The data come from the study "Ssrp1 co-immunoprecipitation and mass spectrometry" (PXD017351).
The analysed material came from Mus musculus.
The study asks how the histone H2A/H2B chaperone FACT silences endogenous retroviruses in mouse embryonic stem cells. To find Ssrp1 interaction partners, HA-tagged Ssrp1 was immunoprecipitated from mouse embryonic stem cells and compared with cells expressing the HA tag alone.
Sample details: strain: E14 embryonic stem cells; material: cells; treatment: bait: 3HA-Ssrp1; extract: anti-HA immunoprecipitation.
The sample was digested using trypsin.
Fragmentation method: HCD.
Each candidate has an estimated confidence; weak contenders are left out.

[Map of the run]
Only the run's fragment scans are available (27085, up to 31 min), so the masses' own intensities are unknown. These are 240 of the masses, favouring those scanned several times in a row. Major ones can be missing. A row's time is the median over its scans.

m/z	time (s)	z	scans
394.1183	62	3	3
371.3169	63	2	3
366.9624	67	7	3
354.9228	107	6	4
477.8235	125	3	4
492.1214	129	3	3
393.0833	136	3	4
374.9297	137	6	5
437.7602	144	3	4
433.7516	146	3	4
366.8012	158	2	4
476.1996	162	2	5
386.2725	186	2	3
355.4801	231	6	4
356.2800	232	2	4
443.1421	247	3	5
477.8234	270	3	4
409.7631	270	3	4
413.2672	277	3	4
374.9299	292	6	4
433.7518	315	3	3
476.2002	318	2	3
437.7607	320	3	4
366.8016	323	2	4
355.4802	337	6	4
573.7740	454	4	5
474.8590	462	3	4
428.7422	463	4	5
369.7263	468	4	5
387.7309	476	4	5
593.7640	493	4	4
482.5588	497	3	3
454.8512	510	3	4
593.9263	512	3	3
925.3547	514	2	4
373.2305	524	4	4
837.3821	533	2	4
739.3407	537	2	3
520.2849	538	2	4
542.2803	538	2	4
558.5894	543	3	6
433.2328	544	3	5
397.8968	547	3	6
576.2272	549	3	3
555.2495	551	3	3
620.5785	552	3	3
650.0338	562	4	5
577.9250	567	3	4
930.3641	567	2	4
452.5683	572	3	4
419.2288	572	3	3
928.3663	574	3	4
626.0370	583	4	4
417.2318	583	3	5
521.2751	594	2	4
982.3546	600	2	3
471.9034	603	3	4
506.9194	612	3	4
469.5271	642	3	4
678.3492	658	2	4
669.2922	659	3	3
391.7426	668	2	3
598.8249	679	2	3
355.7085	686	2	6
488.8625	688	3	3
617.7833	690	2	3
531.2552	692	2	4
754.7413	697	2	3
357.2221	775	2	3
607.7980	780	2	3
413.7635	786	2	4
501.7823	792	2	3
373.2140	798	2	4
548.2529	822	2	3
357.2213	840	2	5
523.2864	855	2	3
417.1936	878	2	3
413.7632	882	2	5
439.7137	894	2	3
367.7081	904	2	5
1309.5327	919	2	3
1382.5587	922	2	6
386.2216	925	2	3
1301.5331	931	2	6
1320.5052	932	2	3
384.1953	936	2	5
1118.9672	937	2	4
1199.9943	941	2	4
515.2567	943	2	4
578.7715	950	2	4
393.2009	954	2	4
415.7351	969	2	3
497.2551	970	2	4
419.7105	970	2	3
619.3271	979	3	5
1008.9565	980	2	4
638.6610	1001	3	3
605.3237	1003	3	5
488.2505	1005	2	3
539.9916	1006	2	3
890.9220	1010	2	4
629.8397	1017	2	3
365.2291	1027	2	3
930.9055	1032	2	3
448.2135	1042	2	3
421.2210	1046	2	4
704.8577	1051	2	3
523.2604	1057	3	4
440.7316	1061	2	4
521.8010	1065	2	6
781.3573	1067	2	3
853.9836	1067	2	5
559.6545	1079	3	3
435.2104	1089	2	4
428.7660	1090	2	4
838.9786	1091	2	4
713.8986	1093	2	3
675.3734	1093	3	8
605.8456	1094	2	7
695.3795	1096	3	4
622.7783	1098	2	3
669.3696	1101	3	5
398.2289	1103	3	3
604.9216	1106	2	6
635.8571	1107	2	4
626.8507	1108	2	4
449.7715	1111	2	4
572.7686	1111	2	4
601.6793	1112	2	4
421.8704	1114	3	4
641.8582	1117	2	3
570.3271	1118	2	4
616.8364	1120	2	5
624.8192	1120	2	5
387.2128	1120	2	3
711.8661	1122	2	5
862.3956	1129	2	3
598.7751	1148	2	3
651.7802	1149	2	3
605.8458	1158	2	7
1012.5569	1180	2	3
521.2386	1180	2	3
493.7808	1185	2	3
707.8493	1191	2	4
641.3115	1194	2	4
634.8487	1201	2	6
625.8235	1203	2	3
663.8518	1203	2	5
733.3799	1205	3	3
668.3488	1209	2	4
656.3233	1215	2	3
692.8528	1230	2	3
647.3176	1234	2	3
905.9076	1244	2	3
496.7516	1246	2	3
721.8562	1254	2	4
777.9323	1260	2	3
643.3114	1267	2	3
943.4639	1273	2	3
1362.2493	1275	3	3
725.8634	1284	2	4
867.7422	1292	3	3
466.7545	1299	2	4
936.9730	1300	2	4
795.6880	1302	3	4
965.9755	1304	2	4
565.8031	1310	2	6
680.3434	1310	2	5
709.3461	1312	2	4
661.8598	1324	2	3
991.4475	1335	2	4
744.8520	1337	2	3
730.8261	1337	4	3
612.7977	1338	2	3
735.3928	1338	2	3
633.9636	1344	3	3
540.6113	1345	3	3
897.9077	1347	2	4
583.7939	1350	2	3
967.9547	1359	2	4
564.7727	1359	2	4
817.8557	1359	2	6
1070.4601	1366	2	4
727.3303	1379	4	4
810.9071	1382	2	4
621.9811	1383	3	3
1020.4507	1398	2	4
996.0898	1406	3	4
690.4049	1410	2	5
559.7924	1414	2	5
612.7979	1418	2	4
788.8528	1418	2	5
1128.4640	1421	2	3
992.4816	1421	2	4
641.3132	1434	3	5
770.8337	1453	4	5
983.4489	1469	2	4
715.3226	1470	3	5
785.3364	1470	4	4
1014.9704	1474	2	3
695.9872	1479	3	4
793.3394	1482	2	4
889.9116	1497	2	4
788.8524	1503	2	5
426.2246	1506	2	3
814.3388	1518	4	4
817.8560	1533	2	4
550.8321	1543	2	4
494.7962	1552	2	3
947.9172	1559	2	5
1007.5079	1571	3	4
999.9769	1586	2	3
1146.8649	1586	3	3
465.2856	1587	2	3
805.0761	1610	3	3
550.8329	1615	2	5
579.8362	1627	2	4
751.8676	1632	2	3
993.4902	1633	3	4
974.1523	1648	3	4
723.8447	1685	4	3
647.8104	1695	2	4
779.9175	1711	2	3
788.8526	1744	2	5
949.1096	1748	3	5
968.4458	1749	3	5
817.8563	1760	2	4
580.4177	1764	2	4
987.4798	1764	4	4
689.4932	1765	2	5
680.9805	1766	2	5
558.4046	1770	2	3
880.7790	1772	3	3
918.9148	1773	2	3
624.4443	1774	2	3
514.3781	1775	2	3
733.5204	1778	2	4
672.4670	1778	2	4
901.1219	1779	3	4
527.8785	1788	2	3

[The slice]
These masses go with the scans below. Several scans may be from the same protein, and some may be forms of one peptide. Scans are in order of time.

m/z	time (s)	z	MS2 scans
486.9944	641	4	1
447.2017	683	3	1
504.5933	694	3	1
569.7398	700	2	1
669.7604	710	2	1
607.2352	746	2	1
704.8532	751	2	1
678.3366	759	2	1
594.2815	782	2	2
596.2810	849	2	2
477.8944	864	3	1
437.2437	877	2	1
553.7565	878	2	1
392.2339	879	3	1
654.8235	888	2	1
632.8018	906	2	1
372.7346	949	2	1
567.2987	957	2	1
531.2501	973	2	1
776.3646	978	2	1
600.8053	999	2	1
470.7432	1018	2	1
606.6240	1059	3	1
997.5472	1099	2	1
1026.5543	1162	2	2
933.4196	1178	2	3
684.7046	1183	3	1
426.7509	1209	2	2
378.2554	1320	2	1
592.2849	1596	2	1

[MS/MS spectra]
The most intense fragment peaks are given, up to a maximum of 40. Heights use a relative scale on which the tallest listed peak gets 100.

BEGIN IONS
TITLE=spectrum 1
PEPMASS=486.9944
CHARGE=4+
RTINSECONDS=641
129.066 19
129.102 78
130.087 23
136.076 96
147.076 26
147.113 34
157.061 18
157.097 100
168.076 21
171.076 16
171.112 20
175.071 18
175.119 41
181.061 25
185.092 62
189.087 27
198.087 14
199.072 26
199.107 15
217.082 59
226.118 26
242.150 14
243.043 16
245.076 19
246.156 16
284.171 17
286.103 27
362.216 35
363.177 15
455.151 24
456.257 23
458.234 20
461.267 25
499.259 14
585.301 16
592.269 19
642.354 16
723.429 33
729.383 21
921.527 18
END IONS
What it could be:
1. SPSSESSPQHPTPPTRPR 0.90
From: Dual specificity mitogen-activated protein kinase kinase 7 (Map2k7, Q8CE90)
Fragment matches: 175.119 (y1+) | 723.429 (y6+) | 362.216 (y6++) | 921.527 (y8+) | 461.267 (y8++) | 642.354 (y11++) | 729.383 (y13++) | 185.092 (b2+) | 157.097 (a2+) | 363.177 (int(PQH))

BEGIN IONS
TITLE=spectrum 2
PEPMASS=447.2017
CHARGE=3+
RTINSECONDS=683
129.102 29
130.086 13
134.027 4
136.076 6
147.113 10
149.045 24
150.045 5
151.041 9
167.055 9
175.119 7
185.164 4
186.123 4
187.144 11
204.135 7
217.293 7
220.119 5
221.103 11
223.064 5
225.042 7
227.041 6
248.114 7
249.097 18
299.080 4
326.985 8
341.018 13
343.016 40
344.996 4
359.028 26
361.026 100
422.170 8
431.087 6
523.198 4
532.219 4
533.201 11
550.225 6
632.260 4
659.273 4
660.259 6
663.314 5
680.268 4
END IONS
What it could be:
1. QHIC[+58.0055]HIQGC[+58.0055]GK 0.90
From: Transcription factor Sp1 (Sp1, O89090)
Fragment matches: 147.113 (y1+) | 204.135 (y2+) | 422.170 (y4+) | 550.225 (y5+) | 663.314 (y6+) | 129.102 (y1-H2O+) | 130.086 (y1-NH3+) | 186.123 (y2-H2O+) | 533.201 (y5-NH3+) | 248.114 (b2-H2O+) | 249.097 (b2-NH3+) | 523.198 (b4-NH3+) | 659.273 (b5-H2O+) | 660.259 (b5-NH3+)

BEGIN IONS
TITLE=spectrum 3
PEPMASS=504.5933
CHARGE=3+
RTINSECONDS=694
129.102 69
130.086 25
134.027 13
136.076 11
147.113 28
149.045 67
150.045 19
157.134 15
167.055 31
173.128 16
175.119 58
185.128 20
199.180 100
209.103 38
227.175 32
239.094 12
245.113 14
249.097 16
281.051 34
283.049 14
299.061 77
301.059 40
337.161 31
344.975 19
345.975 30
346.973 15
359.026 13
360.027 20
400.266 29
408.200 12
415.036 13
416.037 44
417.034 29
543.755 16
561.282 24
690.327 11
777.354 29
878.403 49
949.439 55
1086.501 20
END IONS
What it could be:
1. LLAQHATSEC[+58.0055]PKR 0.90
From: TNF receptor-associated factor 4 (Traf4, Q61382)
Fragment matches: 175.119 (y1+) | 400.266 (y3+) | 561.282 (y4+) | 690.327 (y5+) | 777.354 (y6+) | 878.403 (y7+) | 949.439 (y8+) | 1086.501 (y9+) | 543.755 (y9++) | 227.175 (b2+) | 199.180 (a2+) | 337.161 (int(AQH)) | 408.200 (int(AQHA))

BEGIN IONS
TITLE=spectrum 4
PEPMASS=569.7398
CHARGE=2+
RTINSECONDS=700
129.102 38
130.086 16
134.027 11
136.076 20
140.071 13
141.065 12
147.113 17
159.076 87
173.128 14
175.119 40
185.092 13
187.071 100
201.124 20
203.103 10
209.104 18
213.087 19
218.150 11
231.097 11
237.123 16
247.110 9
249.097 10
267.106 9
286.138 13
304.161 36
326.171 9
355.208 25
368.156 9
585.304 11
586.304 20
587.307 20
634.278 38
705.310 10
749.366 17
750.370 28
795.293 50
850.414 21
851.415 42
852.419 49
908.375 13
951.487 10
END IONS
What it could be:
1. ETIC[+58.0055]SQDER 0.90
From: Coronin-1C (Coro1c, Q9WUM4)
Fragment matches: 175.119 (y1+) | 304.161 (y2+) | 634.278 (y5+) | 795.293 (y6+) | 908.375 (y7+) | 231.097 (b2+) | 213.087 (b2-H2O+) | 326.171 (b3-H2O+) | 203.103 (a2+)

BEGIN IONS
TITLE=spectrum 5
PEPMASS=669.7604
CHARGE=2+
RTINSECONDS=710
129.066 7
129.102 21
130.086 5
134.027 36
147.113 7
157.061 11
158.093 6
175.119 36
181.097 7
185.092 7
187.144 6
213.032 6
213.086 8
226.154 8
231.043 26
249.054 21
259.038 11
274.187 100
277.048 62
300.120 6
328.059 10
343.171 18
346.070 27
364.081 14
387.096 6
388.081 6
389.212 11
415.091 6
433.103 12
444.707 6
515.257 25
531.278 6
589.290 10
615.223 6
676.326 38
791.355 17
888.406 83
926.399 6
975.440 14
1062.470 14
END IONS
What it could be:
1. C[+58.0055]DSSPDSAEDVR 0.90
From: Alpha-2-HS-glycoprotein (AHSG, P12763, Bos taurus), a common contaminant
Fragment matches: 175.119 (y1+) | 274.187 (y2+) | 389.212 (y3+) | 589.290 (y5+) | 676.326 (y6+) | 791.355 (y7+) | 888.406 (y8+) | 444.707 (y8++) | 975.440 (y9+) | 1062.470 (y10+) | 277.048 (b2+) | 364.081 (b3+) | 158.093 (y1-NH3+) | 259.038 (b2-H2O+) | 346.070 (b3-H2O+) | 433.103 (b4-H2O+) | 134.027 (a1+) | 249.054 (a2+) | 185.092 (int(SP)) | 213.086 (int(PD)) | 300.120 (int(SPD)) | 615.223 (int(PDSAED))

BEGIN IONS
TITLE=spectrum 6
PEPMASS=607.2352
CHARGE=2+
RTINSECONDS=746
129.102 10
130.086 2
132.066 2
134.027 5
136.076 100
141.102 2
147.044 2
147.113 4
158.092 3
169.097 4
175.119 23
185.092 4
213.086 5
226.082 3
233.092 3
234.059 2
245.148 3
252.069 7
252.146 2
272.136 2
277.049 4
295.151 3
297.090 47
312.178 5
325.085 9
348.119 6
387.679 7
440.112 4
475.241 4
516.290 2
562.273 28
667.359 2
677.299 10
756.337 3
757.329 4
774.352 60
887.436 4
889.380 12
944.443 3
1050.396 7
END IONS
What it could be:
1. YC[+58.0055]DPDSYHR 0.90
From: Splicing factor U2AF 65 kDa subunit (U2af2, P26369)
Fragment matches: 175.119 (y1+) | 312.178 (y2+) | 475.241 (y3+) | 562.273 (y4+) | 677.299 (y5+) | 774.352 (y6+) | 387.679 (y6++) | 889.380 (y7+) | 1050.396 (y8+) | 325.085 (b2+) | 440.112 (b3+) | 158.092 (y1-NH3+) | 295.151 (y2-NH3+) | 756.337 (y6-H2O+) | 757.329 (y6-NH3+) | 297.090 (a2+) | 185.092 (int(DP-CO)) | 213.086 (int(DP)) | 277.049 (int(C[+58.0055]D)) | 136.076 (immonium Y)

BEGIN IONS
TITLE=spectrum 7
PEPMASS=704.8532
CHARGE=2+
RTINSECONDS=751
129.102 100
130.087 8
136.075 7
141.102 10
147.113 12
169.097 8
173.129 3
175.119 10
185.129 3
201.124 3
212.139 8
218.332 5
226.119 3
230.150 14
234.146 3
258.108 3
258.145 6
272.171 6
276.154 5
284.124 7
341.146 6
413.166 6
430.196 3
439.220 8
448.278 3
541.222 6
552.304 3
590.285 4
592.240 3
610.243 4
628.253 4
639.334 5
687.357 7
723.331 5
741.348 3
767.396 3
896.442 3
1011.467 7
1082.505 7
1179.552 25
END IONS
What it could be:
1. TKPADEQSIYEK 0.99
From: SWI/SNF-related matrix-associated actin-dependent regulator of chromatin subfamily A containing DEAD/H box 1 (Smarcad1, Q04692)
Fragment matches: 147.113 (y1+) | 276.154 (y2+) | 439.220 (y3+) | 552.304 (y4+) | 639.334 (y5+) | 767.396 (y6+) | 896.442 (y7+) | 1011.467 (y8+) | 1082.505 (y9+) | 1179.552 (y10+) | 590.285 (y10++) | 230.150 (b2+) | 129.102 (y1-H2O+) | 130.087 (y1-NH3+) | 258.145 (y2-H2O+) | 212.139 (b2-H2O+) | 284.124 (int(PAD)) | 413.166 (int(PADE)) | 136.075 (immonium Y)

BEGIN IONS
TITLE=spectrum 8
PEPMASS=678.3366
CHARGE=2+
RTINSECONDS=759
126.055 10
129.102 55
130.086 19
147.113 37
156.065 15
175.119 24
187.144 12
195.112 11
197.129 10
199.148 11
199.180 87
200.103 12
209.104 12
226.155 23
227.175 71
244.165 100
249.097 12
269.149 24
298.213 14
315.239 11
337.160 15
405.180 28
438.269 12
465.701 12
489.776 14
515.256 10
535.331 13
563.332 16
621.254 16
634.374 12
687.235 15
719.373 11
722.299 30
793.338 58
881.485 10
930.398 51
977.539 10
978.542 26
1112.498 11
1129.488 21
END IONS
Compared with scan 3, the neutral mass is about 156.10 Da lighter. Shared peaks include that scan's b2+. Shifted by that mass: scan 3's y3+ to 244.165 (y2+ here), y4+ to 405.180 (y3+ here), y6+ to 621.254 (y5+ here), y7+ to 722.299 (y6+ here), y8+ to 793.338 (y7+ here).
What it could be:
1. LLAQHATSEC[+58.0055]PK 0.90
From: TNF receptor-associated factor 4 (Traf4, Q61382)
Fragment matches: 147.113 (y1+) | 244.165 (y2+) | 405.180 (y3+) | 621.254 (y5+) | 722.299 (y6+) | 793.338 (y7+) | 930.398 (y8+) | 465.701 (y8++) | 1129.488 (y10+) | 227.175 (b2+) | 298.213 (b3+) | 563.332 (b5+) | 1112.498 (b10+) | 129.102 (y1-H2O+) | 130.086 (y1-NH3+) | 226.155 (y2-H2O+) | 199.180 (a2+) | 535.331 (a5+) | 200.103 (int(AQ)) | 209.104 (int(HA)) | 337.160 (int(AQH))

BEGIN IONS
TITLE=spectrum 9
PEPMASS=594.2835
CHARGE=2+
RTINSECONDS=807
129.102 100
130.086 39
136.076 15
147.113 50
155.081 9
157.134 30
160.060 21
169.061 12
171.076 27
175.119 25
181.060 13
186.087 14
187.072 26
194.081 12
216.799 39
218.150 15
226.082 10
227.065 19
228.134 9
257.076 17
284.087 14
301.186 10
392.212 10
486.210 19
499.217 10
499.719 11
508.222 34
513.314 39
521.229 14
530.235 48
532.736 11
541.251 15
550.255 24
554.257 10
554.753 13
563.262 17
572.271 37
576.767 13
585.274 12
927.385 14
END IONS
What it could be: no peptide assigned

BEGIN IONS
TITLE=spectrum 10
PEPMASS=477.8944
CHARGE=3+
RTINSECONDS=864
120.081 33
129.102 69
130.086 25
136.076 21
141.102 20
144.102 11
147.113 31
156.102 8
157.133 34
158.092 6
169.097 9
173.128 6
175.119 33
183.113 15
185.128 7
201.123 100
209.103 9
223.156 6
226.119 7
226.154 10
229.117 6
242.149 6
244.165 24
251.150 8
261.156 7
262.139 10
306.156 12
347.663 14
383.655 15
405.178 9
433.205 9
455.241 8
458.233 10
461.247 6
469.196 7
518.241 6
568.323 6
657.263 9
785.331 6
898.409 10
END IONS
What it could be:
1. DLPAHLQHDC[+58.0055]PK 0.90
From: TNF receptor-associated factor 4 (Traf4, Q61382)
Fragment matches: 147.113 (y1+) | 244.165 (y2+) | 405.178 (y3+) | 657.263 (y5+) | 785.331 (y6+) | 898.409 (y7+) | 518.241 (y8++) | 229.117 (b2+) | 129.102 (y1-H2O+) | 130.086 (y1-NH3+) | 226.154 (y2-H2O+) | 201.123 (a2+) | 306.156 (int(PAH))

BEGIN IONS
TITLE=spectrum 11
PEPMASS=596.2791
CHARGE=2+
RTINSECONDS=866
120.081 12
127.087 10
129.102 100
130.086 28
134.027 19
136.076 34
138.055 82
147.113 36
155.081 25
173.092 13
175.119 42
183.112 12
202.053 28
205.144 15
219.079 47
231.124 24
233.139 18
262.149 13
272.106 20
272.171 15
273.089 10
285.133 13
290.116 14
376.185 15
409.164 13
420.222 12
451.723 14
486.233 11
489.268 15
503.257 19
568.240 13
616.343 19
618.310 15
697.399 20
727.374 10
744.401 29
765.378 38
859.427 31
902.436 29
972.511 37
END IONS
What it could be:
1. C[+58.0055]KHFELGGDK 0.90
From: Large ribosomal subunit protein eL42 (Rpl36a, P83882)
Fragment matches: 147.113 (y1+) | 376.185 (y4+) | 489.268 (y5+) | 618.310 (y6+) | 765.378 (y7+) | 902.436 (y8+) | 451.723 (y8++) | 290.116 (b2+) | 129.102 (y1-H2O+) | 130.086 (y1-NH3+) | 272.106 (b2-H2O+) | 273.089 (b2-NH3+) | 409.164 (b3-H2O+) | 134.027 (a1+) | 120.081 (immonium F)

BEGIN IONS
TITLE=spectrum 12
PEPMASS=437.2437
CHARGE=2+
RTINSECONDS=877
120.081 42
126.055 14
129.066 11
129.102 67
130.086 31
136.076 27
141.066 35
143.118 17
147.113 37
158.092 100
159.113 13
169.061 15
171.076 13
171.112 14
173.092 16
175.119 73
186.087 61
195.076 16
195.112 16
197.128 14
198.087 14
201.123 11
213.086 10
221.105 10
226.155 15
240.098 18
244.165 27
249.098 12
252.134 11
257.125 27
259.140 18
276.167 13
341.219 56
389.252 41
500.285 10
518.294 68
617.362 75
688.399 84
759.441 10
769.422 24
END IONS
What it could be:
1. NAAVELTR 0.99
From: Mothers against decapentaplegic homolog 3 (Smad3, Q8BUN5)
Fragment matches: 175.119 (y1+) | 276.167 (y2+) | 389.252 (y3+) | 518.294 (y4+) | 617.362 (y5+) | 688.399 (y6+) | 759.441 (y7+) | 186.087 (b2+) | 257.125 (b3+) | 259.140 (y2-NH3+) | 500.285 (y4-H2O+) | 169.061 (b2-NH3+) | 240.098 (b3-NH3+) | 158.092 (a2+) | 143.118 (int(AV-CO)) | 171.112 (int(AV))

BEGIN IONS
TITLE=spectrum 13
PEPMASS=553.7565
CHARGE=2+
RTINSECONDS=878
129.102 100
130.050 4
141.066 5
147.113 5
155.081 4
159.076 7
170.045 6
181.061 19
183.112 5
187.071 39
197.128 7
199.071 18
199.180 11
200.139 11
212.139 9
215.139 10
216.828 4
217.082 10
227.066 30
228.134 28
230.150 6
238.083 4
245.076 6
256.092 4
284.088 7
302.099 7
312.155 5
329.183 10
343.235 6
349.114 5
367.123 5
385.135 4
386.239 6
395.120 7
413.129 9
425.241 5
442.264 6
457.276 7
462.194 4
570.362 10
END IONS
What it could be: not identified

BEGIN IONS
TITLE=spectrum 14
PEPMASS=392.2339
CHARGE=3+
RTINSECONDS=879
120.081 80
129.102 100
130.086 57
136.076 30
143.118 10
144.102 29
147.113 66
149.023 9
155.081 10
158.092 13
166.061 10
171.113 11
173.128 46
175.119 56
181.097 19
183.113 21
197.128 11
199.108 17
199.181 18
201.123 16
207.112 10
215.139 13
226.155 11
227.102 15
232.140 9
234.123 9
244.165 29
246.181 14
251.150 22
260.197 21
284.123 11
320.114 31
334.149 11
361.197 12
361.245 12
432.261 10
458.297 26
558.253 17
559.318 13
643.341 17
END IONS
What it could be:
1. KKPEFSPTLK 0.98
From: Origin recognition complex subunit 6 (Orc6, Q9WUJ8)
Fragment matches: 147.113 (y1+) | 260.197 (y2+) | 361.245 (y3+) | 458.297 (y4+) | 129.102 (b2++) | 130.086 (y1-NH3+) | 558.253 (int(PEFSP)) | 120.081 (immonium F)

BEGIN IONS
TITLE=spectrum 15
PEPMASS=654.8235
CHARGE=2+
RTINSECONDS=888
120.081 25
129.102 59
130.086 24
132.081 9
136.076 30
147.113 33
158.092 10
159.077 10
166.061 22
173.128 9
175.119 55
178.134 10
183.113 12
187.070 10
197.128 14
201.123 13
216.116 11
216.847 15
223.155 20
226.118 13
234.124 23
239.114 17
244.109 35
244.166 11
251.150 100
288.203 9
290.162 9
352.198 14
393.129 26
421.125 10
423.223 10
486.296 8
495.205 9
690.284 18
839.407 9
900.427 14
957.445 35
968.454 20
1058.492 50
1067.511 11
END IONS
What it could be:
1. LHTGPLPEQC[+58.0055]R 0.90
From: Mediator of RNA polymerase II transcription subunit 19 (Med19, Q8C1S0)
Fragment matches: 175.119 (y1+) | 690.284 (y5+) | 900.427 (y7+) | 957.445 (y8+) | 1058.492 (y9+) | 251.150 (b2+) | 352.198 (b3+) | 158.092 (y1-NH3+) | 223.155 (a2+)

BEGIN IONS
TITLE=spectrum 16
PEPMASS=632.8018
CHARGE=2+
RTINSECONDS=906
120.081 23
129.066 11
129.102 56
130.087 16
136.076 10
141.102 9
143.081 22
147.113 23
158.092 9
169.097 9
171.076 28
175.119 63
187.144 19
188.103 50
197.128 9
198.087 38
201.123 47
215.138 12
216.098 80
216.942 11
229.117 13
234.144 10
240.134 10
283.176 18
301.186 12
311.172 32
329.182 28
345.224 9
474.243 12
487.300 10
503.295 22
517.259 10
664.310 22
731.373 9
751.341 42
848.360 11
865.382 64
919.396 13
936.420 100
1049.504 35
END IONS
What it could be:
1. NTLANSC[+58.0055]GTGIR 0.90
From: Nucleus accumbens-associated protein 1 (Nacc1, Q7TSZ8) (or a close relative)
Fragment matches: 175.119 (y1+) | 345.224 (y3+) | 503.295 (y5+) | 664.310 (y6+) | 751.341 (y7+) | 865.382 (y8+) | 936.420 (y9+) | 1049.504 (y10+) | 216.098 (b2+) | 329.182 (b3+) | 158.092 (y1-NH3+) | 848.360 (y8-NH3+) | 919.396 (y9-NH3+) | 198.087 (b2-H2O+) | 311.172 (b3-H2O+) | 188.103 (a2+) | 301.186 (a3+) | 187.144 (int(TL-CO)) | 197.128 (int(TL-H2O)) | 215.138 (int(TL))

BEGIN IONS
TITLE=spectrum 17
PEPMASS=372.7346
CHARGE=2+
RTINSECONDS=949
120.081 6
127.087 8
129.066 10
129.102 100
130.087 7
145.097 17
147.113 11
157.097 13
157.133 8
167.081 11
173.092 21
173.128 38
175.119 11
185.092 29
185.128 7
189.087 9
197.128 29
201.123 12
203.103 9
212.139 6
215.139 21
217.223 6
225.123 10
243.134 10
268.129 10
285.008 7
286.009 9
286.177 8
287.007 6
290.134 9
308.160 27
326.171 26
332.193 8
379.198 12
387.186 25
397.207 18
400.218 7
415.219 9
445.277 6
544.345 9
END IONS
What it could be:
1. SLVLGQK 0.75
2. another sequence or form 0.25
From: Core histone macro-H2A.2 (Macroh2a2, Q8CCK0) (or a close relative), if the peptide is right
Fragment matches: 147.113 (y1+) | 332.193 (y3+) | 445.277 (y4+) | 544.345 (y5+) | 201.123 (b2+) | 129.102 (y1-H2O+) | 130.087 (y1-NH3+) | 173.128 (a2+)

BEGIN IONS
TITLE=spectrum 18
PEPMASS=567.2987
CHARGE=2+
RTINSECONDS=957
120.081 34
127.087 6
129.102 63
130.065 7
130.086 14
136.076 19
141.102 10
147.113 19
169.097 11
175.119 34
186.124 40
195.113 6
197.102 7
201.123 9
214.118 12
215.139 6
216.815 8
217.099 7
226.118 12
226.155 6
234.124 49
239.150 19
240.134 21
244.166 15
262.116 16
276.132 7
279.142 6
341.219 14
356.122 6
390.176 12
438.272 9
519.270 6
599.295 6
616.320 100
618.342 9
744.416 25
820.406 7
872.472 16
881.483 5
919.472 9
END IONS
What it could be:
1. NFQKPGTWR 0.99
From: TNF receptor-associated factor 4 (Traf4, Q61382)
Fragment matches: 175.119 (y1+) | 519.270 (y4+) | 616.320 (y5+) | 744.416 (y6+) | 872.472 (y7+) | 262.116 (b2+) | 390.176 (b3+) | 599.295 (y5-NH3+) | 234.124 (a2+) | 226.155 (int(KP)) | 276.132 (int(FQ)) | 120.081 (immonium F)

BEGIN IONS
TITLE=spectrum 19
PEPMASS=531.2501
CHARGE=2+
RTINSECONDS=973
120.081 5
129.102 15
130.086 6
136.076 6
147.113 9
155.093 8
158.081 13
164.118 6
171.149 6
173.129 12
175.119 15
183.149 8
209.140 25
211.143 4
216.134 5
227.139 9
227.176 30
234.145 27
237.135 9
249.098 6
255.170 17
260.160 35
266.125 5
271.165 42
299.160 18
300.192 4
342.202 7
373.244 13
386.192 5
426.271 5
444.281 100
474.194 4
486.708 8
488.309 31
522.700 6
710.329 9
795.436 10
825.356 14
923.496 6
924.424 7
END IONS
What it could be:
1. HVDFQC[+58.0055]VR 0.90
From: BTB/POZ domain-containing protein KCTD20 (Kctd20, Q8CDD8)
Fragment matches: 175.119 (y1+) | 710.329 (y5+) | 825.356 (y6+) | 924.424 (y7+) | 237.135 (b2+) | 209.140 (a2+) | 120.081 (immonium F)

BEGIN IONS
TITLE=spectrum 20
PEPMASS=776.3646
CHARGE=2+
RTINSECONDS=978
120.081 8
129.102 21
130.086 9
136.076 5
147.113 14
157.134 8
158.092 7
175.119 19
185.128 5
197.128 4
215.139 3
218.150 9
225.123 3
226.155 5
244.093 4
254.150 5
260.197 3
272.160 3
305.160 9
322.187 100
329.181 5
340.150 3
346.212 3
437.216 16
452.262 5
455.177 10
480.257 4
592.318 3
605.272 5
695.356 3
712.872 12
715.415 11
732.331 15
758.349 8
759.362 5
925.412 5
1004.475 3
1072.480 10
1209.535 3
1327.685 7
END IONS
What it could be:
1. AISAHFDDSSSSSLK 0.90
From: Core histone macro-H2A.2 (Macroh2a2, Q8CCK0)
Fragment matches: 147.113 (y1+) | 260.197 (y2+) | 695.356 (y7+) | 925.412 (y9+) | 1072.480 (y10+) | 1209.535 (y11+) | 605.272 (y11++) | 185.128 (b2+) | 272.160 (b3+) | 480.257 (b5+) | 129.102 (y1-H2O+) | 130.086 (y1-NH3+) | 732.331 (y14-NH3++) | 254.150 (b3-H2O+) | 157.134 (a2+) | 452.262 (a5+) | 120.081 (immonium F)

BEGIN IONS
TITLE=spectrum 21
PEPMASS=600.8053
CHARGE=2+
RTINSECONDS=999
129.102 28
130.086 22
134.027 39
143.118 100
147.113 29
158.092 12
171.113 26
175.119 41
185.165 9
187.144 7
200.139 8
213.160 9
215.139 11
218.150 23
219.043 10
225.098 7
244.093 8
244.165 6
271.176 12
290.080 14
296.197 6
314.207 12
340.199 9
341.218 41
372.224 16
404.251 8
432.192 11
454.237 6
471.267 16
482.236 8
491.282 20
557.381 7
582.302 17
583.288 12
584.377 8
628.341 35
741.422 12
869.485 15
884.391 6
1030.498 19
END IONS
What it could be:
1. GLC[+58.0055]GAIHSSVAK 0.90
From: ATP synthase F(1) complex subunit gamma, mitochondrial (Atp5f1c, Q91VR2)
Fragment matches: 147.113 (y1+) | 218.150 (y2+) | 404.251 (y4+) | 491.282 (y5+) | 628.341 (y6+) | 741.422 (y7+) | 869.485 (y9+) | 1030.498 (y10+) | 171.113 (b2+) | 884.391 (b9+) | 129.102 (y1-H2O+) | 130.086 (y1-NH3+) | 200.139 (y2-H2O+) | 143.118 (a2+) | 219.043 (int(C[+58.0055]G)) | 225.098 (int(HS)) | 290.080 (int(C[+58.0055]GA))

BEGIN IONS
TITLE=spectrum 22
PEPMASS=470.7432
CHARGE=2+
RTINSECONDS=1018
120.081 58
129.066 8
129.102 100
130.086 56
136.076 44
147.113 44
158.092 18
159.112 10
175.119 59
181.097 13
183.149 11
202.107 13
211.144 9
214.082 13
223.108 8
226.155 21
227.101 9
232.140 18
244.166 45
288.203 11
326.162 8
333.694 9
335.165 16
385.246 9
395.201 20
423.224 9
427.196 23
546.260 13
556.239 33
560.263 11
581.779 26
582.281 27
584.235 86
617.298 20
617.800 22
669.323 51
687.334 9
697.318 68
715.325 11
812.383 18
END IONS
What it could be:
1. VPEPC[+58.0055]LPK 0.30
2. another sequence or form 0.70
From: Cornifin-B (Sprr1b, Q62267), if the peptide is right
Fragment matches: 147.113 (y1+) | 244.166 (y2+) | 423.224 (b4+) | 584.235 (b5+) | 697.318 (b6+) | 129.102 (y1-H2O+) | 130.086 (y1-NH3+) | 226.155 (y2-H2O+) | 669.323 (a6+)

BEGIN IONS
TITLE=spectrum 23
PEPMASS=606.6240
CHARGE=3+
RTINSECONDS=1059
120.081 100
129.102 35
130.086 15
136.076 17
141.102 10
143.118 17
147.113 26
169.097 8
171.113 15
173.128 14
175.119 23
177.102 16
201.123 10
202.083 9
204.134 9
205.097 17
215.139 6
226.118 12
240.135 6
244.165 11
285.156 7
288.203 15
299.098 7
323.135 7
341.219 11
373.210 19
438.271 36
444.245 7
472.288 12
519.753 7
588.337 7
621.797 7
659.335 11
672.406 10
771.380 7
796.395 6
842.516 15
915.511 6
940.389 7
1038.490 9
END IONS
What it could be:
1. FGNSGLGFGGGAHSQAPEK 0.90
From: BTB/POZ domain-containing protein KCTD20 (Kctd20, Q8CDD8)
Fragment matches: 147.113 (y1+) | 373.210 (y3+) | 444.245 (y4+) | 659.335 (y6+) | 796.395 (y7+) | 1038.490 (y11+) | 519.753 (y11++) | 621.797 (y13++) | 205.097 (b2+) | 129.102 (y1-H2O+) | 130.086 (y1-NH3+) | 177.102 (a2+) | 141.102 (int(AP-CO)) | 143.118 (int(GL-CO)) | 169.097 (int(AP)) | 171.113 (int(GL)) | 202.083 (int(NS)) | 120.081 (immonium F)

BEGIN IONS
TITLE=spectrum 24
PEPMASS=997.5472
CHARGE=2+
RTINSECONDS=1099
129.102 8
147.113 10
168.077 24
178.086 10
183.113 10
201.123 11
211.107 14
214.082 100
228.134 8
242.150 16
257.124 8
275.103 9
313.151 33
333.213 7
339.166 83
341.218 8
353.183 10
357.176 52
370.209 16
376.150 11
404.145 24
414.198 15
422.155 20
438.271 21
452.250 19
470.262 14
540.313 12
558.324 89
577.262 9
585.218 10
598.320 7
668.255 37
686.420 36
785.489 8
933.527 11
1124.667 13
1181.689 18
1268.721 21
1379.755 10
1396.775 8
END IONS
What it could be:
1. EVQLQQSGPELVKPGASVK 0.99
From: Ig heavy chain V region AC38 205.12 (P06330) (or a close relative)
Fragment matches: 147.113 (y1+) | 333.213 (y3+) | 558.324 (y6+) | 686.420 (y7+) | 785.489 (y8+) | 1124.667 (y11+) | 1181.689 (y12+) | 1268.721 (y13+) | 1396.775 (y14+) | 357.176 (b3+) | 470.262 (b4+) | 598.320 (b5+) | 129.102 (y1-H2O+) | 540.313 (y6-H2O+) | 1379.755 (y14-NH3+) | 211.107 (b2-H2O+) | 339.166 (b3-H2O+) | 452.250 (b4-H2O+) | 201.123 (a2+) | 228.134 (int(VQ)) | 242.150 (int(QL)) | 257.124 (int(QQ)) | 313.151 (int(PGAS)) | 341.218 (int(VQL)) | 370.209 (int(QLQ))

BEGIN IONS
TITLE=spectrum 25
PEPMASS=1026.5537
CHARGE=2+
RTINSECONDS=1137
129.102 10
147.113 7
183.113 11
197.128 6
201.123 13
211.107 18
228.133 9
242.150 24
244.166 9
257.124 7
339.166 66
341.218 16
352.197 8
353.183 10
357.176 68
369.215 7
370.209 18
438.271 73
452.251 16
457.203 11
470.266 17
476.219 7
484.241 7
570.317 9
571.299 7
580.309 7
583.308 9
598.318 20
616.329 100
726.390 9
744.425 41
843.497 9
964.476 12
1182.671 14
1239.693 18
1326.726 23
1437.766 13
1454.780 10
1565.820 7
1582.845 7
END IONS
What it could be: not identified

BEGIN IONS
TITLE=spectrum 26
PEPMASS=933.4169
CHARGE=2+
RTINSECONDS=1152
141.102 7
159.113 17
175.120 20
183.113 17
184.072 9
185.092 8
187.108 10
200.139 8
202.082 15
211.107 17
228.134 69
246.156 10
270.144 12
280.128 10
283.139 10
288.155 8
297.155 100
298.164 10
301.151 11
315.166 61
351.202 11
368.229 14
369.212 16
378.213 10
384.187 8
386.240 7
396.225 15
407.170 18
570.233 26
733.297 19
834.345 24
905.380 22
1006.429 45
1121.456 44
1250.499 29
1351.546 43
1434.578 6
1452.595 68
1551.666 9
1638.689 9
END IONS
What it could be:
1. LNSVTTEDTATYYC[+58.0055]AR 0.90
From: Ig heavy chain V region 3-6 (Ighv3-6, P18531) (or a close relative)
Fragment matches: 175.120 (y1+) | 246.156 (y2+) | 407.170 (y3+) | 570.233 (y4+) | 733.297 (y5+) | 834.345 (y6+) | 905.380 (y7+) | 1006.429 (y8+) | 1121.456 (y9+) | 1250.499 (y10+) | 1351.546 (y11+) | 1452.595 (y12+) | 1551.666 (y13+) | 1638.689 (y14+) | 228.134 (b2+) | 315.166 (b3+) | 1434.578 (y12-H2O+) | 211.107 (b2-NH3+) | 297.155 (b3-H2O+) | 396.225 (b4-H2O+) | 200.139 (a2+) | 159.113 (int(SV-CO)) | 184.072 (int(NS-H2O)) | 187.108 (int(SV)) | 202.082 (int(NS)) | 270.144 (int(SVT-H2O)) | 283.139 (int(NSV-H2O)) | 288.155 (int(SVT)) | 301.151 (int(NSV))

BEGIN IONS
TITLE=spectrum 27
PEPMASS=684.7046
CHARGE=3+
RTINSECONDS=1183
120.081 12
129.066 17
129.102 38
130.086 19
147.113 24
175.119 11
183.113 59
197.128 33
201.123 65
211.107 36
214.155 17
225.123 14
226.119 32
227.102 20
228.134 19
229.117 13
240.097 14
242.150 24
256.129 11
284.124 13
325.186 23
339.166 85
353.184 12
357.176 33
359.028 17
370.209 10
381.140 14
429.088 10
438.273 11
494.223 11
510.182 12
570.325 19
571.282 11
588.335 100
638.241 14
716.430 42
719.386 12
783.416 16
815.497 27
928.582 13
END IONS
What it could be:
1. EVQLQQSGPELVK[Carboxymethyl]PGASVK 0.30
2. another sequence or form 0.70
From: Ig heavy chain V region AC38 205.12 (P06330) (or a close relative), if the peptide is right
Fragment matches: 147.113 (y1+) | 229.117 (b2+) | 357.176 (b3+) | 129.102 (y1-H2O+) | 130.086 (y1-NH3+) | 719.386 (y14-NH3++) | 783.416 (y15-NH3++) | 211.107 (b2-H2O+) | 339.166 (b3-H2O+) | 201.123 (a2+) | 226.119 (int(PGA)) | 284.124 (int(GPE)) | 370.209 (int(QLQ))

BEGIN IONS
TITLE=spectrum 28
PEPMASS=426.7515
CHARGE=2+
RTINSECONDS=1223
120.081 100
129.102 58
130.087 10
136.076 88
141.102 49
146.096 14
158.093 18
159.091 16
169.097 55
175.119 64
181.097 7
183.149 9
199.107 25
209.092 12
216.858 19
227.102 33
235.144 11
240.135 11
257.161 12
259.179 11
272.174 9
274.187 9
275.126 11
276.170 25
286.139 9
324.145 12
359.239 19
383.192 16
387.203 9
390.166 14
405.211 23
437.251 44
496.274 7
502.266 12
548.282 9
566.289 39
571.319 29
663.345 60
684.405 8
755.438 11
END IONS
What it could be:
1. PALPDLAR 0.98
From: HEAT repeat-containing protein 3 (Heatr3, Q8BQM4)
Fragment matches: 175.119 (y1+) | 359.239 (y3+) | 571.319 (y5+) | 684.405 (y6+) | 755.438 (y7+) | 169.097 (b2+) | 158.093 (y1-NH3+) | 141.102 (a2+)

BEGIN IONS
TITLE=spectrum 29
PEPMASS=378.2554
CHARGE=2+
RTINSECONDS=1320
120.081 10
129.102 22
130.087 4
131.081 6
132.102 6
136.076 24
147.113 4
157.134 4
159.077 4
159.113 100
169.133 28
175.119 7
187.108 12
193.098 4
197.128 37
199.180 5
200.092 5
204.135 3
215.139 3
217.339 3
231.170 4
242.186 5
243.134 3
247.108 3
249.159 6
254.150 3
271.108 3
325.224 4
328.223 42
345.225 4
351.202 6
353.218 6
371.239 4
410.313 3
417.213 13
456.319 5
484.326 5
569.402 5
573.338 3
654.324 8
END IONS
What it could be:
1. SVLKPVL 0.99
From: F-box only protein 30 (Fbxo30, Q8BJL1)
Fragment matches: 132.102 (y1+) | 231.170 (y2+) | 328.223 (y3+) | 456.319 (y4+) | 569.402 (y5+) | 187.108 (b2+) | 159.113 (a2+) | 169.133 (int(PV-CO)) | 197.128 (int(PV)) | 242.186 (int(LK)) | 325.224 (int(KPV))

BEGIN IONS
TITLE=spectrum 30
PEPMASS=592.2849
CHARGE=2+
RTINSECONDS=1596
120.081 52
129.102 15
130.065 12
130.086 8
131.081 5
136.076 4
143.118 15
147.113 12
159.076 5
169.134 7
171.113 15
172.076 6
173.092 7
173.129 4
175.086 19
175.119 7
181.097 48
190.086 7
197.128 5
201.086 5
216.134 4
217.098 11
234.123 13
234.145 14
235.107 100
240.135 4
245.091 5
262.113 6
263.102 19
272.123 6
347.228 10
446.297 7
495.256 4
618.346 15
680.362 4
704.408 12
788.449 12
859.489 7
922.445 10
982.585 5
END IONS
What it could be:
1. NFGC[+58.0055]PFTLAR 0.90
From: F-box only protein 30 (Fbxo30, Q8BJL1)
Fragment matches: 175.119 (y1+) | 704.408 (y6+) | 922.445 (y8+) | 245.091 (b2-NH3+) | 234.123 (a2+) | 120.081 (immonium F)

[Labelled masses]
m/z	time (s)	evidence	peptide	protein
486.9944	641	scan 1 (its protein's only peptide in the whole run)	SPSSESSPQHPTPPTRPR	Map2k7 (rests on one peptide)
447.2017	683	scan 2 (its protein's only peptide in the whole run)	QHIC[+58.0055]HIQGC[+58.0055]GK	Sp1 (rests on one peptide)
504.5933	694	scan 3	LLAQHATSEC[+58.0055]PKR	Traf4
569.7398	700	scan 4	ETIC[+58.0055]SQDER	Coro1c
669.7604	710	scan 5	C[+58.0055]DSSPDSAEDVR	AHSG of Bos taurus, a contaminant
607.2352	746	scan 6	YC[+58.0055]DPDSYHR	U2af2
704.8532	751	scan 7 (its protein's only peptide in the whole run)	TKPADEQSIYEK	Smarcad1 (rests on one peptide)
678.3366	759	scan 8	LLAQHATSEC[+58.0055]PK	Traf4
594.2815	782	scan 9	not assigned	-
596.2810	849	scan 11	C[+58.0055]KHFELGGDK	Rpl36a
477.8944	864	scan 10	DLPAHLQHDC[+58.0055]PK	Traf4
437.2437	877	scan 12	NAAVELTR	Smad3
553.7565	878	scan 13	not assigned	-
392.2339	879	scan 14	KKPEFSPTLK	Orc6
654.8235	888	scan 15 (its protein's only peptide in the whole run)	LHTGPLPEQC[+58.0055]R	Med19 (rests on one peptide)
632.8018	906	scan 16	NTLANSC[+58.0055]GTGIR	Nacc1 (or a close relative)
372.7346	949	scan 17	SLVLGQK (uncertain)	Macroh2a2 (or a close relative), if the peptide is right
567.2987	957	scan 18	NFQKPGTWR	Traf4
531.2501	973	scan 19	HVDFQC[+58.0055]VR	Kctd20
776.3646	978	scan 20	AISAHFDDSSSSSLK	Macroh2a2
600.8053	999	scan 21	GLC[+58.0055]GAIHSSVAK	Atp5f1c
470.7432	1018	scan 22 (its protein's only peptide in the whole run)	VPEPC[+58.0055]LPK (only a guess)	Sprr1b, if the peptide is right (rests on one peptide)
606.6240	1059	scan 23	FGNSGLGFGGGAHSQAPEK	Kctd20
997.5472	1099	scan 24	EVQLQQSGPELVKPGASVK	Ig heavy chain V region AC38 205.12 (P06330) (or a close relative)
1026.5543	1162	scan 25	not assigned	-
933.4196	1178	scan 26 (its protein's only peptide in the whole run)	LNSVTTEDTATYYC[+58.0055]AR	Ighv3-6 (or a close relative) (rests on one peptide)
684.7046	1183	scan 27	EVQLQQSGPELVK[Carboxymethyl]PGASVK (only a guess)	Ig heavy chain V region AC38 205.12 (P06330) (or a close relative), if the peptide is right
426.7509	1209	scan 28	PALPDLAR	Heatr3
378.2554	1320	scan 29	SVLKPVL	Fbxo30
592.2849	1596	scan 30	NFGC[+58.0055]PFTLAR	Fbxo30

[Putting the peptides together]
- Scans 3, 8, 10 and 18: 4 peptides of TNF receptor-associated factor 4 (Traf4, Q61382). These scans cover residues 125-136, 179-191 and 416-424 of its 470 residues.
- Scans 19 and 23: 2 peptides of BTB/POZ domain-containing protein KCTD20 (Kctd20, Q8CDD8). These scans cover residues 100-118 and 364-371 of its 419 residues.
- Scans 29 and 30: 2 peptides of F-box only protein 30 (Fbxo30, Q8BJL1). These scans cover residues 65-74 and 740-746 of its 746 residues.